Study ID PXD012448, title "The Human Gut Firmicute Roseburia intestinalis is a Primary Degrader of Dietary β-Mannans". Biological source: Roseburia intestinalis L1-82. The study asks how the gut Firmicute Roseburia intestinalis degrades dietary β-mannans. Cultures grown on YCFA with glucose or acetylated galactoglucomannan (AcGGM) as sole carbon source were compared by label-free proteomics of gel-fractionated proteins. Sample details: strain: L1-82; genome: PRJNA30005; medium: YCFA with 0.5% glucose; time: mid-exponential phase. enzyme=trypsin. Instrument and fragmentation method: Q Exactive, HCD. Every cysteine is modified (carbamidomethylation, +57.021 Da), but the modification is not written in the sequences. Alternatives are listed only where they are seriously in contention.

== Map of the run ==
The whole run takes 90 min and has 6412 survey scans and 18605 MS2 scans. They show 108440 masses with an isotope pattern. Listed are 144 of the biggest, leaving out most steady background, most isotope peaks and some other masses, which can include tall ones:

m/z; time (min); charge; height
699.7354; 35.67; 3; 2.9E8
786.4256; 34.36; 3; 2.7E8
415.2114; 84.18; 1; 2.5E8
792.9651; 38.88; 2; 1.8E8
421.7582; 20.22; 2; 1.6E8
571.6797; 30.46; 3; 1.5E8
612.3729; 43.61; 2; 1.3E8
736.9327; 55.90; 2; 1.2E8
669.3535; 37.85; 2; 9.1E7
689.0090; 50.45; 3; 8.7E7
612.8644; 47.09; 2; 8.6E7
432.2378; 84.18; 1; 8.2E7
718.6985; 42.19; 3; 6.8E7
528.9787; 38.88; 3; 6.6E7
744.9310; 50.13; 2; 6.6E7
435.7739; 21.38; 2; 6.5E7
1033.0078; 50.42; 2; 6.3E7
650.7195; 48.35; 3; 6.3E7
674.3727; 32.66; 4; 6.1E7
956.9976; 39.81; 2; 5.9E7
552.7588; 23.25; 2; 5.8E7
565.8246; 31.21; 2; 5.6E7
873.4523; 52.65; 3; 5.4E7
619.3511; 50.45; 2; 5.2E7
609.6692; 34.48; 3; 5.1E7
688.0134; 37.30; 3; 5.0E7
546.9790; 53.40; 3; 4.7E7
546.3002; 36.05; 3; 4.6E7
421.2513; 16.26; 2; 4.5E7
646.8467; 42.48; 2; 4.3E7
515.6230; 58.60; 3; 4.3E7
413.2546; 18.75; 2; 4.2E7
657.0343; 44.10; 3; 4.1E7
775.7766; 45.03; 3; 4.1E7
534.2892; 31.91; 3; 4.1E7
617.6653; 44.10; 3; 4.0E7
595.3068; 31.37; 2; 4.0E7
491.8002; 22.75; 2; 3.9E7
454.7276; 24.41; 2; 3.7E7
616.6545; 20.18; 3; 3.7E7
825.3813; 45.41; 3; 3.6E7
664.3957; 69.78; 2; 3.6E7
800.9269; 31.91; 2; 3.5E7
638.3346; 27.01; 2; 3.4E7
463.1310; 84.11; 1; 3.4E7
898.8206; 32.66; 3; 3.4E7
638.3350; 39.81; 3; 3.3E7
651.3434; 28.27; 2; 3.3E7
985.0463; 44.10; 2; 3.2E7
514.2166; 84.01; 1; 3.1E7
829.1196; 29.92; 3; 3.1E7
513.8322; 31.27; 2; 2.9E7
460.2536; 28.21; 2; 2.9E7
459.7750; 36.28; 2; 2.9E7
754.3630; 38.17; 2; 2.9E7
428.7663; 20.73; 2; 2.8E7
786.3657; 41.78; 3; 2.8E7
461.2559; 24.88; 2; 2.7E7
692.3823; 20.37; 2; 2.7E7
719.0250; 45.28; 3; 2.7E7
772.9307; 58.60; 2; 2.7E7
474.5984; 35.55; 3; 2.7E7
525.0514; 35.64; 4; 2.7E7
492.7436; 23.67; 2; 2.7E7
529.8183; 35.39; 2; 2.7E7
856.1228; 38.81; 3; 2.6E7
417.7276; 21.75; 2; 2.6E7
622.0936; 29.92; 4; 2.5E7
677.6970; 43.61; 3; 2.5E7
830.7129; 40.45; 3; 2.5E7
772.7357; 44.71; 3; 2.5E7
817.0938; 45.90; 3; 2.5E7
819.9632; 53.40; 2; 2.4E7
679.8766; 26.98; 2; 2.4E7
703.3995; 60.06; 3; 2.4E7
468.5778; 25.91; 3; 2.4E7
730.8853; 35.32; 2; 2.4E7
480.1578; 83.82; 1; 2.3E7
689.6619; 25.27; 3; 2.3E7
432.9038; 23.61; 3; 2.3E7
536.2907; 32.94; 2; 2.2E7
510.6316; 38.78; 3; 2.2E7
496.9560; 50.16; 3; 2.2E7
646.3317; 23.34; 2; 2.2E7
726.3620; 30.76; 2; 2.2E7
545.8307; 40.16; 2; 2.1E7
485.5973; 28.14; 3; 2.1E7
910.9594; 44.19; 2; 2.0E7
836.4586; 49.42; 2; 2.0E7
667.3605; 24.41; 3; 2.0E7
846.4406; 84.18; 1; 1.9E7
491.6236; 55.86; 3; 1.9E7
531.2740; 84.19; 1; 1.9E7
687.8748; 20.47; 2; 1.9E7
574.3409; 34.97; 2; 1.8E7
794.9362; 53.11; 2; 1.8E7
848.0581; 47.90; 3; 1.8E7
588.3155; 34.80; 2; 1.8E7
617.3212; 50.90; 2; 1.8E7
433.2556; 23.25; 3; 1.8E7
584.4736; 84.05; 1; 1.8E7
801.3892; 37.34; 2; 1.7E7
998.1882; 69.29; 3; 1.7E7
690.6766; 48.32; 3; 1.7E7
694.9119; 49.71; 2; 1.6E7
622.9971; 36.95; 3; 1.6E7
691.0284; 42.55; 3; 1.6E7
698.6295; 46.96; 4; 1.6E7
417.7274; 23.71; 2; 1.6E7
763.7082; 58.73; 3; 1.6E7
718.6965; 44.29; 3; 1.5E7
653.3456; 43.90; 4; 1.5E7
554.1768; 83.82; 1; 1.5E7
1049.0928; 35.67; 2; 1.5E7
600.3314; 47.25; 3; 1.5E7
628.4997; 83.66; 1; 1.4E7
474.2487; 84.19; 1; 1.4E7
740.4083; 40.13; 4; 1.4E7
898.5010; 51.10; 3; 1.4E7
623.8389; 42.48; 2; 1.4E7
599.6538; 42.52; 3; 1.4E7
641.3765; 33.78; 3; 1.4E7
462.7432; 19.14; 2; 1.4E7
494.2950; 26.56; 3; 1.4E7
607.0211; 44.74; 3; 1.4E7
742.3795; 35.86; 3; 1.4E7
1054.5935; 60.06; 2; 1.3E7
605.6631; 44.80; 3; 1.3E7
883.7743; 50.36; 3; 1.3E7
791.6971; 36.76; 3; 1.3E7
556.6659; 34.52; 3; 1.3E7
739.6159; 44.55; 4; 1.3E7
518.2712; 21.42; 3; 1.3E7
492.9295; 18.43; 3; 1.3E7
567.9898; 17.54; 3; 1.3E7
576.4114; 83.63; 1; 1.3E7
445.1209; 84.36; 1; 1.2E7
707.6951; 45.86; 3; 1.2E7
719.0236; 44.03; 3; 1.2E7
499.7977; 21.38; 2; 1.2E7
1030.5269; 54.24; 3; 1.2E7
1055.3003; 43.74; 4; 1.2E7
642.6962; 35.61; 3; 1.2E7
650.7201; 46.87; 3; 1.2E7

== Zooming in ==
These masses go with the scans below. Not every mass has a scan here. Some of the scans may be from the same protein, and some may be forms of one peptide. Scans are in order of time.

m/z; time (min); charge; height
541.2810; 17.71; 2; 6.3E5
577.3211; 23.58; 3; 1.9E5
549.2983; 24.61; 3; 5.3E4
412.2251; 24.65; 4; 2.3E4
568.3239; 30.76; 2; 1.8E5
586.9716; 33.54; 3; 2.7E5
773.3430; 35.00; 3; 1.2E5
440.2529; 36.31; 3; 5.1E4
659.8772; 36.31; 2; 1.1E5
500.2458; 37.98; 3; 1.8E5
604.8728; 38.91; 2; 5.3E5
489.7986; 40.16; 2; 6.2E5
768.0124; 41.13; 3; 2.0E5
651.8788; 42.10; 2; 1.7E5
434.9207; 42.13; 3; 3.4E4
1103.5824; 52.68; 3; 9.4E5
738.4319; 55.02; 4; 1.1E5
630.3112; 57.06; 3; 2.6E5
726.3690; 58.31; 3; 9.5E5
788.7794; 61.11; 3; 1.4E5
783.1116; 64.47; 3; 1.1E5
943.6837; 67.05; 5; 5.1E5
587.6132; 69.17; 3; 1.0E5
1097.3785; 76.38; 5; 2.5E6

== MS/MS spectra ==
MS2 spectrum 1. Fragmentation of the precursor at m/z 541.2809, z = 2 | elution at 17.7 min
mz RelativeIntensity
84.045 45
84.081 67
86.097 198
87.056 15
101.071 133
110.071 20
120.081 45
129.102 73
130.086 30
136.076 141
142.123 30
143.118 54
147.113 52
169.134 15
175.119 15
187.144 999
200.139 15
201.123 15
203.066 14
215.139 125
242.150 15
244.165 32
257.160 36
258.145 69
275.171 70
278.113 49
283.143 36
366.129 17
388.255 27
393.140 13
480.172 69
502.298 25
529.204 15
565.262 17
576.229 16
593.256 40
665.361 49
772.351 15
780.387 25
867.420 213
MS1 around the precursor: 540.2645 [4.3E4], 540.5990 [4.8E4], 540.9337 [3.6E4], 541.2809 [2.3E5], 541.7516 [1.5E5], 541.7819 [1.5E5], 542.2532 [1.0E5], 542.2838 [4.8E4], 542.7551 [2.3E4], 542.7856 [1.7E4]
What it could be:
- ITSIQYNDK (long shot, 35%)
Fragment ions:
147.11: y1
780.39: y6
867.42: y7
215.14: b2
129.10: y1-18
130.09: y1-17
187.14: a2
201.12: int SI
242.15: int IQ
278.11: int YN
393.14: int YND
84.05: Imm-Q-17
84.08: Imm-K-17
86.10: Imm-L/I
87.06: Imm-N
101.07: Imm-Q
136.08: Imm-Y

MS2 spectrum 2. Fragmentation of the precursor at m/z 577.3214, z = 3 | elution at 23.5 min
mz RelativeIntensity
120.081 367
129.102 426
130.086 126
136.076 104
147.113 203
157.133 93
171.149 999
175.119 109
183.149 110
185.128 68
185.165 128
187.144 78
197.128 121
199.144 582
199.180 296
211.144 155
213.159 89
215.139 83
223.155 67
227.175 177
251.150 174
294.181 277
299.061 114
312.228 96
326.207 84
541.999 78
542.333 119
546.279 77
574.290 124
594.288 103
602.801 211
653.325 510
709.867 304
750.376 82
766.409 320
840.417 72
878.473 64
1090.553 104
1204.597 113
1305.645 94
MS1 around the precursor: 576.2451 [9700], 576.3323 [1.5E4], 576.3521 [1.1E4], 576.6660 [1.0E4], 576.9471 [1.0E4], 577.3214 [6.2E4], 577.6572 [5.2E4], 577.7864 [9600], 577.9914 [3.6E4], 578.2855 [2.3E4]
What it could be:
- VIVVGGGNVAMDAARTAK as its M+1 isotope (likely, 80%)
Fragment ions:
147.11: y1
574.29: y11^2
1204.60: y12
602.80: y12^2
213.16: b2
312.23: b3
129.10: y1-18
130.09: y1-17
594.29: y12-17^2
750.38: y16-17^2
185.17: a2

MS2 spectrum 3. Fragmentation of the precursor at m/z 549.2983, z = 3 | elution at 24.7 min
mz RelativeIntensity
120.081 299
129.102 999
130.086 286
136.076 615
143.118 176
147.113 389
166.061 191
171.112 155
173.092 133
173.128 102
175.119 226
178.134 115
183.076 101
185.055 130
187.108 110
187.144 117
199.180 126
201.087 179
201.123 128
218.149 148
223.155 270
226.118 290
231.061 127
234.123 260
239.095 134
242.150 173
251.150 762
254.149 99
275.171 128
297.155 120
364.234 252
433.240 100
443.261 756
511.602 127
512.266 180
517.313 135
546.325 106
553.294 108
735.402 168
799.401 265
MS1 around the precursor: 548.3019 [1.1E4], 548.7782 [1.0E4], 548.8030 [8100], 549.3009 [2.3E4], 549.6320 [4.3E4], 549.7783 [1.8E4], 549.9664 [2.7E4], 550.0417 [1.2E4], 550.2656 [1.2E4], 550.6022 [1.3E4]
What it could be:
- LHLLM[Oxidation]VDDHIPAGAK (very likely, 90%)
Source protein: Lysine--tRNA ligase (lysS, C7G5P4)
Fragment ions:
147.11: y1
218.15: y2
275.17: y3
443.26: y5
511.60: y14^3
251.15: b2
364.23: b3
129.10: y1-18
130.09: y1-17
201.12: y2-17
223.16: a2
226.12: int PAG
297.16: int PAGA

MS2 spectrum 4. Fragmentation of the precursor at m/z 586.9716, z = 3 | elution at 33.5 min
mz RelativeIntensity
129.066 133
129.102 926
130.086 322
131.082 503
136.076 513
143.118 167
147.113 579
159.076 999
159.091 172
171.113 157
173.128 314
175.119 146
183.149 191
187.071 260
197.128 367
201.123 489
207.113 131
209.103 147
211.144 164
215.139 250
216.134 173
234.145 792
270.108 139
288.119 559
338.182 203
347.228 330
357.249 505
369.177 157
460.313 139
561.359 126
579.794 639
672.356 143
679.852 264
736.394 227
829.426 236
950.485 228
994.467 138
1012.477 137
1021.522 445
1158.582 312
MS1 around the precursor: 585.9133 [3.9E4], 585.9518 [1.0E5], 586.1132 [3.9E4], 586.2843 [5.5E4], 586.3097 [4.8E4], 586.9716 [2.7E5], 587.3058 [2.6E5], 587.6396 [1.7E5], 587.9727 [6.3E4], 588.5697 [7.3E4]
What it could be:
- TGEISIHAEEMTLLSK (near certain, 99%)
Source protein: Lysine--tRNA ligase (lysS, C7G5P4)
Fragment ions:
147.11: y1
234.15: y2
347.23: y3
460.31: y4
561.36: y5
950.49: y8
1021.52: y9
1158.58: y10
579.79: y10^2
679.85: y12^2
736.39: y13^2
829.43: y15^2
159.08: b2
288.12: b3
129.10: y1-18
130.09: y1-17
216.13: y2-18
270.11: b3-18
131.08: a2
173.13: int IS-28
187.07: int GE
197.13: int TL-18
201.12: int IS
209.10: int HA
215.14: int TL
338.18: int SIH

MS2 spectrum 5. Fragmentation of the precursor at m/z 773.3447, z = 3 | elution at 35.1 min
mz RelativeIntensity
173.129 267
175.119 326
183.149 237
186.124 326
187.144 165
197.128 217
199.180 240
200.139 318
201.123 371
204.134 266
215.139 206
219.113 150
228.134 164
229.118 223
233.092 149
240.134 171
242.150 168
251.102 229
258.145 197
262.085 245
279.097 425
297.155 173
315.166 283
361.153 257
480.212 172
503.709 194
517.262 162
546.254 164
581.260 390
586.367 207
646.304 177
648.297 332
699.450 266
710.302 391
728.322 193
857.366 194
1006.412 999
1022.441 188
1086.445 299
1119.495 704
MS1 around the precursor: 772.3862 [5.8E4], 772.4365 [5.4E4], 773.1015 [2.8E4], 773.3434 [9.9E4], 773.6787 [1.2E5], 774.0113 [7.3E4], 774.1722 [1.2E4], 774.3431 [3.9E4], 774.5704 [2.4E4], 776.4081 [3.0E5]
What it could be:
- YDVTSHSTDIIDNFETM[Oxidation]EGK (very likely, 90%)
Source protein: Lysine--tRNA ligase (lysS, C7G5P4)
Fragment ions:
204.13: y2
480.21: y4
581.26: y5
710.30: y6
857.37: y7
1086.45: y9
279.10: b2
1006.41: b9
503.71: b9^2
1119.50: b10
186.12: y2-18
315.17: y3-18
517.26: y5-64
646.30: y6-64
1022.44: y9-64
648.30: y11-17^2
251.10: a2
173.13: int VT-28
201.12: int VT
229.12: int DI

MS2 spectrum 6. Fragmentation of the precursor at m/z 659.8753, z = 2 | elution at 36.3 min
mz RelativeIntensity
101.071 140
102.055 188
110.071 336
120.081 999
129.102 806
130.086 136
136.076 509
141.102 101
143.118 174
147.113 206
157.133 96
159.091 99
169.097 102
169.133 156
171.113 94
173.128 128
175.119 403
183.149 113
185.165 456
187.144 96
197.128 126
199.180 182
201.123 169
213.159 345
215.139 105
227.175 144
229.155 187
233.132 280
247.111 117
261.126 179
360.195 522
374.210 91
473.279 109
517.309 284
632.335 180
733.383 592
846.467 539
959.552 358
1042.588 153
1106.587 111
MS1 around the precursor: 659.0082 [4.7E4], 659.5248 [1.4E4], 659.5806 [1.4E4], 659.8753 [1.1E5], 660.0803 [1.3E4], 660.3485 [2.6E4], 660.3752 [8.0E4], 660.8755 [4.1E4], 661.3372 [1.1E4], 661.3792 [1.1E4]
What it could be:
- LVM[Oxidation]LLTDSAAIR (near certain, 99%)
Source protein: Lysine--tRNA ligase (lysS, C7G5P4)
Fragment ions:
175.12: y1
517.31: y5
632.34: y6
733.38: y7
846.47: y8
959.55: y9
1106.59: y10
213.16: b2
360.20: b3
473.28: b4
1042.59: y10-64
185.17: a2
374.21: int M[Oxidation]LL

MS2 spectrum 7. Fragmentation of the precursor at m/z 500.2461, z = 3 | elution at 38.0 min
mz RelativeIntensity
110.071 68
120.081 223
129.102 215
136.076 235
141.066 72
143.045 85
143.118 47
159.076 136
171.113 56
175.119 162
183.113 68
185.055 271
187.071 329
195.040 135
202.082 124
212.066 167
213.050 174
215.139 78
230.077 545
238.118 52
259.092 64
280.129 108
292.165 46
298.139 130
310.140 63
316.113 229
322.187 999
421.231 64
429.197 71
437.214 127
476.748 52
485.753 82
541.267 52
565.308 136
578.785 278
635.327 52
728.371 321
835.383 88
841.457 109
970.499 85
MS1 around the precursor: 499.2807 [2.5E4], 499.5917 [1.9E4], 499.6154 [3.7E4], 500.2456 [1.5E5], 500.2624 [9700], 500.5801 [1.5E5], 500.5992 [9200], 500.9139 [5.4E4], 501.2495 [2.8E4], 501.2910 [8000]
What it could be:
- DNIGEEIYKDFR (near certain, 99%)
Source protein: Lysine--tRNA ligase (lysS, C7G5P4)
Fragment ions:
175.12: y1
322.19: y2
437.21: y3
565.31: y4
728.37: y5
841.46: y6
421.23: y6^2
970.50: y7
485.75: y7^2
578.79: y9^2
635.33: y10^2
230.08: b2
476.75: y7-18^2
541.27: y8-18^2
212.07: b2-18
213.05: b2-17
202.08: a2
143.12: int IG-28
159.08: int GE-28
171.11: int IG
187.07: int GE
259.09: int EE
292.17: int YK
316.11: int GEE
429.20: int IGEE
120.08: Imm-F
136.08: Imm-Y

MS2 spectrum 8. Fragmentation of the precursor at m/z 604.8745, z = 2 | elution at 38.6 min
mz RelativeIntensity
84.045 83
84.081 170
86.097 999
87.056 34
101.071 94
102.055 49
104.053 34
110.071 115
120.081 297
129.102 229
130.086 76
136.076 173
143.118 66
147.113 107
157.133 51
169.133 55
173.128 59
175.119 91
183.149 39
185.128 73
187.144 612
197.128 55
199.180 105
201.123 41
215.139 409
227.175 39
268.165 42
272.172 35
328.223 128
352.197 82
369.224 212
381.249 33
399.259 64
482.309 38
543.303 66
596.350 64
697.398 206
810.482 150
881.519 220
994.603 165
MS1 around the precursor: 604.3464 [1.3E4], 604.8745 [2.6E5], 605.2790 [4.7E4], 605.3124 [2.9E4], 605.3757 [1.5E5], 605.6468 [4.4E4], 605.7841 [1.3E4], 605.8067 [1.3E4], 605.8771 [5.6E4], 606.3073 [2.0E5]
What it could be:
- TLIAITNLPPR (very likely, 85%)
- TLLAITNLPPR (long shot, 15%)
Source protein: Lysine--tRNA ligase (lysS, C7G5P4)
Fragment ions, assuming the first:
175.12: y1
272.17: y2
369.22: y3
482.31: y4
596.35: y5
697.40: y6
810.48: y7
881.52: y8
994.60: y9
215.14: b2
328.22: b3
399.26: b4
352.20: y3-17
197.13: b2-18
381.25: b4-18
187.14: a2
157.13: int IA-28
185.13: int IA
199.18: int LI-28
227.18: int LI
86.10: Imm-L/I
87.06: Imm-N

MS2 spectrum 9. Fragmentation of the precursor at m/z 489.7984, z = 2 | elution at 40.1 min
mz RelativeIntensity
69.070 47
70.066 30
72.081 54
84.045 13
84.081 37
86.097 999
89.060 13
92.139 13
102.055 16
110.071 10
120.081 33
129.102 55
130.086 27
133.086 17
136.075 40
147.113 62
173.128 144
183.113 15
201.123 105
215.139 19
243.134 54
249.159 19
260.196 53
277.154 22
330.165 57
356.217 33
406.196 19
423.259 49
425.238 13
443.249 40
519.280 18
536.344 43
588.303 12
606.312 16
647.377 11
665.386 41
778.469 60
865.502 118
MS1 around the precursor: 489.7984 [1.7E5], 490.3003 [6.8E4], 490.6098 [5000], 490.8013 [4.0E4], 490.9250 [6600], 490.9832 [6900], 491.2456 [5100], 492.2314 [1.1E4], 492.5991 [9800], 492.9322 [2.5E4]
What it could be:
- ISLELYLK (near certain, 99%)
Source protein: Lysine--tRNA ligase (lysS, C7G5P4)
Fragment ions:
147.11: y1
260.20: y2
423.26: y3
536.34: y4
665.39: y5
778.47: y6
865.50: y7
201.12: b2
443.25: b4
129.10: y1-18
130.09: y1-17
647.38: y5-18
183.11: b2-18
425.24: b4-18
173.13: a2
215.14: int LE-28
243.13: int LE
249.16: int LY-28
277.15: int LY
330.17: int SLE
356.22: int LEL
406.20: int ELY
519.28: int LELY
84.05: Imm-E-18
84.08: Imm-K-17
86.10: Imm-L/I
102.06: Imm-E
136.08: Imm-Y

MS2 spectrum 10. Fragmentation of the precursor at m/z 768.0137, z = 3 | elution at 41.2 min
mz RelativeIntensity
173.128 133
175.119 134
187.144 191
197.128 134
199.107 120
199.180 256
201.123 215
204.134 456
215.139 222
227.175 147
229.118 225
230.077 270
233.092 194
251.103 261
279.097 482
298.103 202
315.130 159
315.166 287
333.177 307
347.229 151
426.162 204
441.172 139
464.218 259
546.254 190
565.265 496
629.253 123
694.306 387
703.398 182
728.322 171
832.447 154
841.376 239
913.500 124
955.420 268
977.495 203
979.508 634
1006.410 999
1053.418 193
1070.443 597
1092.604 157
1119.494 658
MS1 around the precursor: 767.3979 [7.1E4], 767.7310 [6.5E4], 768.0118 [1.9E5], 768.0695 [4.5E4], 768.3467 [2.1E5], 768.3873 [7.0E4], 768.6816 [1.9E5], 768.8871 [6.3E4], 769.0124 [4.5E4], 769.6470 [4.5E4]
Compared with scan 5, this peptide measures about 15.99 Da lighter. Recurring here: that scan's b2, b9, b10 and y2. Moved by the same mass: scan 5's y4 to 464.22, y5 to 565.27, y6 to 694.31, y7 to 841.38, y9 to 1070.44.
What it could be:
- YDVTSHSTDIIDNFETMEGK (near certain, 99%)
Source protein: Lysine--tRNA ligase (lysS, C7G5P4)
Fragment ions:
204.13: y2
333.18: y3
464.22: y4
565.27: y5
694.31: y6
841.38: y7
955.42: y8
1070.44: y9
279.10: b2
1006.41: b9
1119.49: b10
315.17: y3-18
1053.42: y9-17
251.10: a2
173.13: int VT-28
199.18: int II-28
201.12: int VT
227.18: int II
229.12: int DI
230.08: int DN
441.17: int HSTD

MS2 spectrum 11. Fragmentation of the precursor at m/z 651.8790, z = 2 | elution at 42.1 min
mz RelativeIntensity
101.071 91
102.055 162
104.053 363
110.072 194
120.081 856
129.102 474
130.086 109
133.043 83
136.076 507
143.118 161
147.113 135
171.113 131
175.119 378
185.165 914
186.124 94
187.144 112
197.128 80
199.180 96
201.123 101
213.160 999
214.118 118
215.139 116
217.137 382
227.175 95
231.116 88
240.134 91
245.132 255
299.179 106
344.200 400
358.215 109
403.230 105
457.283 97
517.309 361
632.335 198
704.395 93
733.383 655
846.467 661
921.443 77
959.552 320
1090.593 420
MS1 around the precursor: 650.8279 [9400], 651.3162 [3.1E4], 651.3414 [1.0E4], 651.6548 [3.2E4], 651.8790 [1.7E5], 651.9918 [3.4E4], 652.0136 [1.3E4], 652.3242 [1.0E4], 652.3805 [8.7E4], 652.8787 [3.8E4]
Relative to scan 6, the neutral mass is about 15.99 Da lighter. The peaks in common include that scan's b2, y1, y5, y6, y7, y8 and y9. Shifted by that mass: that scan's b3 to 344.20, b4 to 457.28, y10 to 1090.59.
What it could be:
- LVMLLTDSAAIR (near certain, 99%)
Source protein: Lysine--tRNA ligase (lysS, C7G5P4)
Fragment ions:
175.12: y1
517.31: y5
632.34: y6
733.38: y7
846.47: y8
959.55: y9
1090.59: y10
213.16: b2
344.20: b3
457.28: b4
185.17: a2
187.14: int LT-28
197.13: int LT-18
199.18: int LL-28
215.14: int LT
217.14: int ML-28
227.18: int LL
231.12: int VM
245.13: int ML
358.22: int MLL
104.05: Imm-M

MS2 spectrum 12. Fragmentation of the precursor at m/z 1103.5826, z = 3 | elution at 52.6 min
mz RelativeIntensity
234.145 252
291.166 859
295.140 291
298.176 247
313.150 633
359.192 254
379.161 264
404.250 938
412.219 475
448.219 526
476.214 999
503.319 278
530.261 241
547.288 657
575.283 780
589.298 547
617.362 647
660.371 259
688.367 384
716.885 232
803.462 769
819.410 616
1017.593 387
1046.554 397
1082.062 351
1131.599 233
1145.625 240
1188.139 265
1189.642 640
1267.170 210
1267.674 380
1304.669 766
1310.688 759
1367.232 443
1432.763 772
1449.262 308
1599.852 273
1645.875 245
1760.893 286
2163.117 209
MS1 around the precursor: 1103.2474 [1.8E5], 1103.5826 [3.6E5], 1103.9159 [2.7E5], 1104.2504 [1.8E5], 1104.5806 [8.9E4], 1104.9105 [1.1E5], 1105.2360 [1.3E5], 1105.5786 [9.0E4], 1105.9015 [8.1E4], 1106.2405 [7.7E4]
What it could be: no peptide assigned

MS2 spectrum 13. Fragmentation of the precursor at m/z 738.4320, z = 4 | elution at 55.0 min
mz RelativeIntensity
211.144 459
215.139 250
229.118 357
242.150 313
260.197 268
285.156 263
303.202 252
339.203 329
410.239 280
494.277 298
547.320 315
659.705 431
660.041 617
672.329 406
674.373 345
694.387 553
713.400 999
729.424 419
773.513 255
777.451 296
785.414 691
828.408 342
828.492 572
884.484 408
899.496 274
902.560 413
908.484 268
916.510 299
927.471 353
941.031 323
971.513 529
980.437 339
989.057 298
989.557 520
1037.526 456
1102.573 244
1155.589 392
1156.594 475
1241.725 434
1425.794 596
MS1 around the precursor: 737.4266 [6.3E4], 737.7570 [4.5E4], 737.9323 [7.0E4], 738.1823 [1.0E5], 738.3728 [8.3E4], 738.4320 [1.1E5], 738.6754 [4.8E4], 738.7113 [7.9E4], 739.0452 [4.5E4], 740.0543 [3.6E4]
What it could be: no peptide assigned

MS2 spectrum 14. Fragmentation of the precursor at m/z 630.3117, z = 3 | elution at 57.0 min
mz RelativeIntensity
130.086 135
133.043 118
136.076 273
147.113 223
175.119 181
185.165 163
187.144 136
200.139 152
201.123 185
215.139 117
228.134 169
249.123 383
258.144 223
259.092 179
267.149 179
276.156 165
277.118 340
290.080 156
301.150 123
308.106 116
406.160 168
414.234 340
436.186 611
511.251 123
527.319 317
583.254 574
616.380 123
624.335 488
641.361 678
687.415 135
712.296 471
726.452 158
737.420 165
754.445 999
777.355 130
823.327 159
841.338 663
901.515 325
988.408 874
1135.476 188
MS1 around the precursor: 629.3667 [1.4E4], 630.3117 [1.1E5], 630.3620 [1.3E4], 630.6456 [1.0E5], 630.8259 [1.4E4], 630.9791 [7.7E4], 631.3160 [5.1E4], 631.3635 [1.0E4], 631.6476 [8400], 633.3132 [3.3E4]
What it could be:
- KGDIINLFFEEFCEK (near certain, 99%)
Source protein: Lysine--tRNA ligase (lysS, C7G5P4)
Fragment ions:
147.11: y1
276.16: y2
436.19: y3
583.25: y4
712.30: y5
841.34: y6
988.41: y7
1135.48: y8
301.15: b3
414.23: b4
527.32: b5
641.36: b6
754.45: b7
901.52: b8
130.09: y1-17
258.14: y2-18
823.33: y6-18
624.34: b6-17
737.42: b7-17
726.45: a7
200.14: int IN-28
228.13: int IN
249.12: int FE-28
259.09: int EE
277.12: int FE
290.08: int CE
308.11: int FC
406.16: int FEE
133.04: Imm-C(cam)

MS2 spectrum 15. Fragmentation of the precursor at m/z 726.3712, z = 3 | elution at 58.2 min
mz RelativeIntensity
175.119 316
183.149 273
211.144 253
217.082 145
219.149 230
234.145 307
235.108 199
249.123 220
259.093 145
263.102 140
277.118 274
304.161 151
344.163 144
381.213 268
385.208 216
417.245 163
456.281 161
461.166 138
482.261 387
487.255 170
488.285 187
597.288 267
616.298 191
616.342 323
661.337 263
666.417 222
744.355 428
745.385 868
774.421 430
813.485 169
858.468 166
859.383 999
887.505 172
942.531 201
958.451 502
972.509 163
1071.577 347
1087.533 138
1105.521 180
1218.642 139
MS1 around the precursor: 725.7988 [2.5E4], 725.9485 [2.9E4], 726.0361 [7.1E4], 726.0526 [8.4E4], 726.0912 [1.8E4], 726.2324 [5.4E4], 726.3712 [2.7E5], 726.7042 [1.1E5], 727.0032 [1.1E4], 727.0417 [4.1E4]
What it could be:
- VKVEPLFEEFVDFDTFSK as its M+1 isotope (near certain, 99%)
Source protein: Lysine--tRNA ligase (lysS, C7G5P4)
Fragment ions:
234.15: y2
381.21: y3
482.26: y4
597.29: y5
744.36: y6
859.38: y7
958.45: y8
1105.52: y9
456.28: b4
666.42: b6
813.49: b7
942.53: b8
1071.58: b9
1218.64: b10
211.14: b2-17
217.08: int DT
235.11: int FS
249.12: int TF
259.09: int EE
263.10: int DF
277.12: int FE
487.26: int EPLF
616.30: int PLFEE

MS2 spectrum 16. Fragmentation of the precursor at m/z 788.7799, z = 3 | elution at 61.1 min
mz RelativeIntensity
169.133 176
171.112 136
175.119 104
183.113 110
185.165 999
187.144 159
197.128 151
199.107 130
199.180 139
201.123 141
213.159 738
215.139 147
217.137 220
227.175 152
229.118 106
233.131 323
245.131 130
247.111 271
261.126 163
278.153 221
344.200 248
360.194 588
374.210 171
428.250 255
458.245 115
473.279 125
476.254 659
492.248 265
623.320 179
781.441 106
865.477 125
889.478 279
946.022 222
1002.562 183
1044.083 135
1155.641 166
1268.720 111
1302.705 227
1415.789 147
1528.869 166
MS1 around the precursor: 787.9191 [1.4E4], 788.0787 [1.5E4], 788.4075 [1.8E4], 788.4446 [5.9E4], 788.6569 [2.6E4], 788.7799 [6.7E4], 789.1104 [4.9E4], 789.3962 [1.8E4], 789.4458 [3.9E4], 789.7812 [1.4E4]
What it could be:
- LVM[Oxidation]LLTDSAAIRDVLLFPTMK as its M+1 isotope (very likely, 90%)
Source protein: Lysine--tRNA ligase (lysS, C7G5P4)
Fragment ions:
278.15: y2
476.25: y4
623.32: y5
781.44: y14^2
946.02: y17^2
1002.56: y18^2
213.16: b2
360.19: b3
473.28: b4
261.13: y2-17
458.25: y4-18
185.17: a2
171.11: int PT-28
187.14: int LT-28
197.13: int LT-18
199.11: int PT
199.18: int LL-28
215.14: int LT
227.18: int LL
247.11: int VM[Oxidation]
374.21: int M[Oxidation]LL

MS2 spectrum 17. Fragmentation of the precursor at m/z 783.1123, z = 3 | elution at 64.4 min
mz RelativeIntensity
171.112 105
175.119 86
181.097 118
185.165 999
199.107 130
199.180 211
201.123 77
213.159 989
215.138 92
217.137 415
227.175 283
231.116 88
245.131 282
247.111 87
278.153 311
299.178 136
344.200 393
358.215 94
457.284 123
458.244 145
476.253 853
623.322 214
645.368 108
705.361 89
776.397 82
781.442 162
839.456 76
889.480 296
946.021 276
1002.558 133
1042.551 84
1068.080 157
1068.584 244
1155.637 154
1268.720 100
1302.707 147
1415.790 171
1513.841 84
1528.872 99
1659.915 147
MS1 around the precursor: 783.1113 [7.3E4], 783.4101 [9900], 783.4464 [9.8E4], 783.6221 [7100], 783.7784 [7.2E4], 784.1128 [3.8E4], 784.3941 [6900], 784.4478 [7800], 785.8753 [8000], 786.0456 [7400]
Against scan 11, this peptide measures about 1044.57 Da heavier. Recurring here: scan 11's b2, b3 and b4.
What it could be:
- LVMLLTDSAAIRDVLLFPTMK (very likely, 90%)
Source protein: Lysine--tRNA ligase (lysS, C7G5P4)
Fragment ions:
278.15: y2
476.25: y4
623.32: y5
781.44: y14^2
889.48: y16^2
946.02: y17^2
1002.56: y18^2
1068.08: y19^2
213.16: b2
344.20: b3
457.28: b4
181.10: y3-18^2
458.24: y4-18
185.17: a2
171.11: int PT-28
199.11: int PT
199.18: int LL-28
215.14: int LT
217.14: int ML-28
227.18: int LL
231.12: int VM
245.13: int ML
358.22: int MLL
1068.58: y19^2 M+1

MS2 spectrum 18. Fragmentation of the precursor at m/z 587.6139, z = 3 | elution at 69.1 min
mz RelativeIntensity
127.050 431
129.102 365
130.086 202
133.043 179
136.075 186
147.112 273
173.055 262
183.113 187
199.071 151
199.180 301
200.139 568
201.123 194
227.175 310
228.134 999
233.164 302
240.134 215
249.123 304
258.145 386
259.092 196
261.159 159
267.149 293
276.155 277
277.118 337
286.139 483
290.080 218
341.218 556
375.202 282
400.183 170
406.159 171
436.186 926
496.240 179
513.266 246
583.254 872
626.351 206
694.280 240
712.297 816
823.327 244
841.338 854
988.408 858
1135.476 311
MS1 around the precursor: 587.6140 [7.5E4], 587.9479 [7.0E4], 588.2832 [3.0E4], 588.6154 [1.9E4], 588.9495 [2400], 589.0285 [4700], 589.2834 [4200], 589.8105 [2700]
Compared with scan 14, the neutral mass is about 128.09 Da lighter. The peaks in common include scan 14's y1, y2, y3, y4, y5, y6, y7 and y8. Moved by the same mass: scan 14's b3 to 173.06 (b2 here), b4 to 286.14 (b3 here), b6 to 513.27 (b5 here), b7 to 626.35 (b6 here).
What it could be:
- GDIINLFFEEFCEK (near certain, 99%)
Source protein: Lysine--tRNA ligase (lysS, C7G5P4)
Fragment ions:
147.11: y1
276.16: y2
436.19: y3
583.25: y4
712.30: y5
841.34: y6
988.41: y7
1135.48: y8
173.06: b2
286.14: b3
513.27: b5
626.35: b6
129.10: y1-18
130.09: y1-17
694.28: y5-18
823.33: y6-18
496.24: b5-17
258.15: a3
199.18: int II-28
200.14: int IN-28
227.18: int II
228.13: int IN
233.16: int LF-28
249.12: int FE-28
259.09: int EE
261.16: int LF
277.12: int FE
290.08: int CE
341.22: int IIN
375.20: int NLF
406.16: int FEE
133.04: Imm-C(cam)

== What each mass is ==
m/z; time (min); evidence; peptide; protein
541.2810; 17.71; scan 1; ITSIQYNDK (only a guess); -
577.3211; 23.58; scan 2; VIVVGGGNVAMDAARTAK as its M+1 isotope (uncertain); -
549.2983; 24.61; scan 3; LHLLM[Oxidation]VDDHIPAGAK; lysS
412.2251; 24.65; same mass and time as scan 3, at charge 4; LHLLM[Oxidation]VDDHIPAGAK; lysS
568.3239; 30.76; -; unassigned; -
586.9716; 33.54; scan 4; TGEISIHAEEMTLLSK; lysS
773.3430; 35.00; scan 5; YDVTSHSTDIIDNFETM[Oxidation]EGK; lysS
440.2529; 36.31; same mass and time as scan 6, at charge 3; LVM[Oxidation]LLTDSAAIR; lysS
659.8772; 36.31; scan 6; LVM[Oxidation]LLTDSAAIR; lysS
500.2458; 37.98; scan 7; DNIGEEIYKDFR; lysS
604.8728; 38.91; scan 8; TLIAITNLPPR; lysS
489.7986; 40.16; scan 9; ISLELYLK; lysS
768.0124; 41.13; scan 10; YDVTSHSTDIIDNFETMEGK; lysS
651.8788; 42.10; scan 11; LVMLLTDSAAIR; lysS
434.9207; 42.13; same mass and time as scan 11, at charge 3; LVMLLTDSAAIR; lysS
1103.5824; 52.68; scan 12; unassigned; -
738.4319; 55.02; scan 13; unassigned; -
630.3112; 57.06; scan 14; KGDIINLFFEEFCEK; lysS
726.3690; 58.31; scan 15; VKVEPLFEEFVDFDTFSK as its M+1 isotope; lysS
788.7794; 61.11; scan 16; LVM[Oxidation]LLTDSAAIRDVLLFPTMK as its M+1 isotope; lysS
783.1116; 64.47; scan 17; LVMLLTDSAAIRDVLLFPTMK; lysS
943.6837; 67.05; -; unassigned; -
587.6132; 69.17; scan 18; GDIINLFFEEFCEK; lysS
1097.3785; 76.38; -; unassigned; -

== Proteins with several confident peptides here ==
- Scans 3, 4, 5, 6, 7, 8, 9, 10, 11, 14, 15, 16, 17 and 18: 11 peptides of Lysine--tRNA ligase (lysS, C7G5P4). These scans cover residues 38-57, 93-104, 123-138, 228-235, 357-371, 471-491, 526-543, 595-605 and 629-643 of its 645 residues.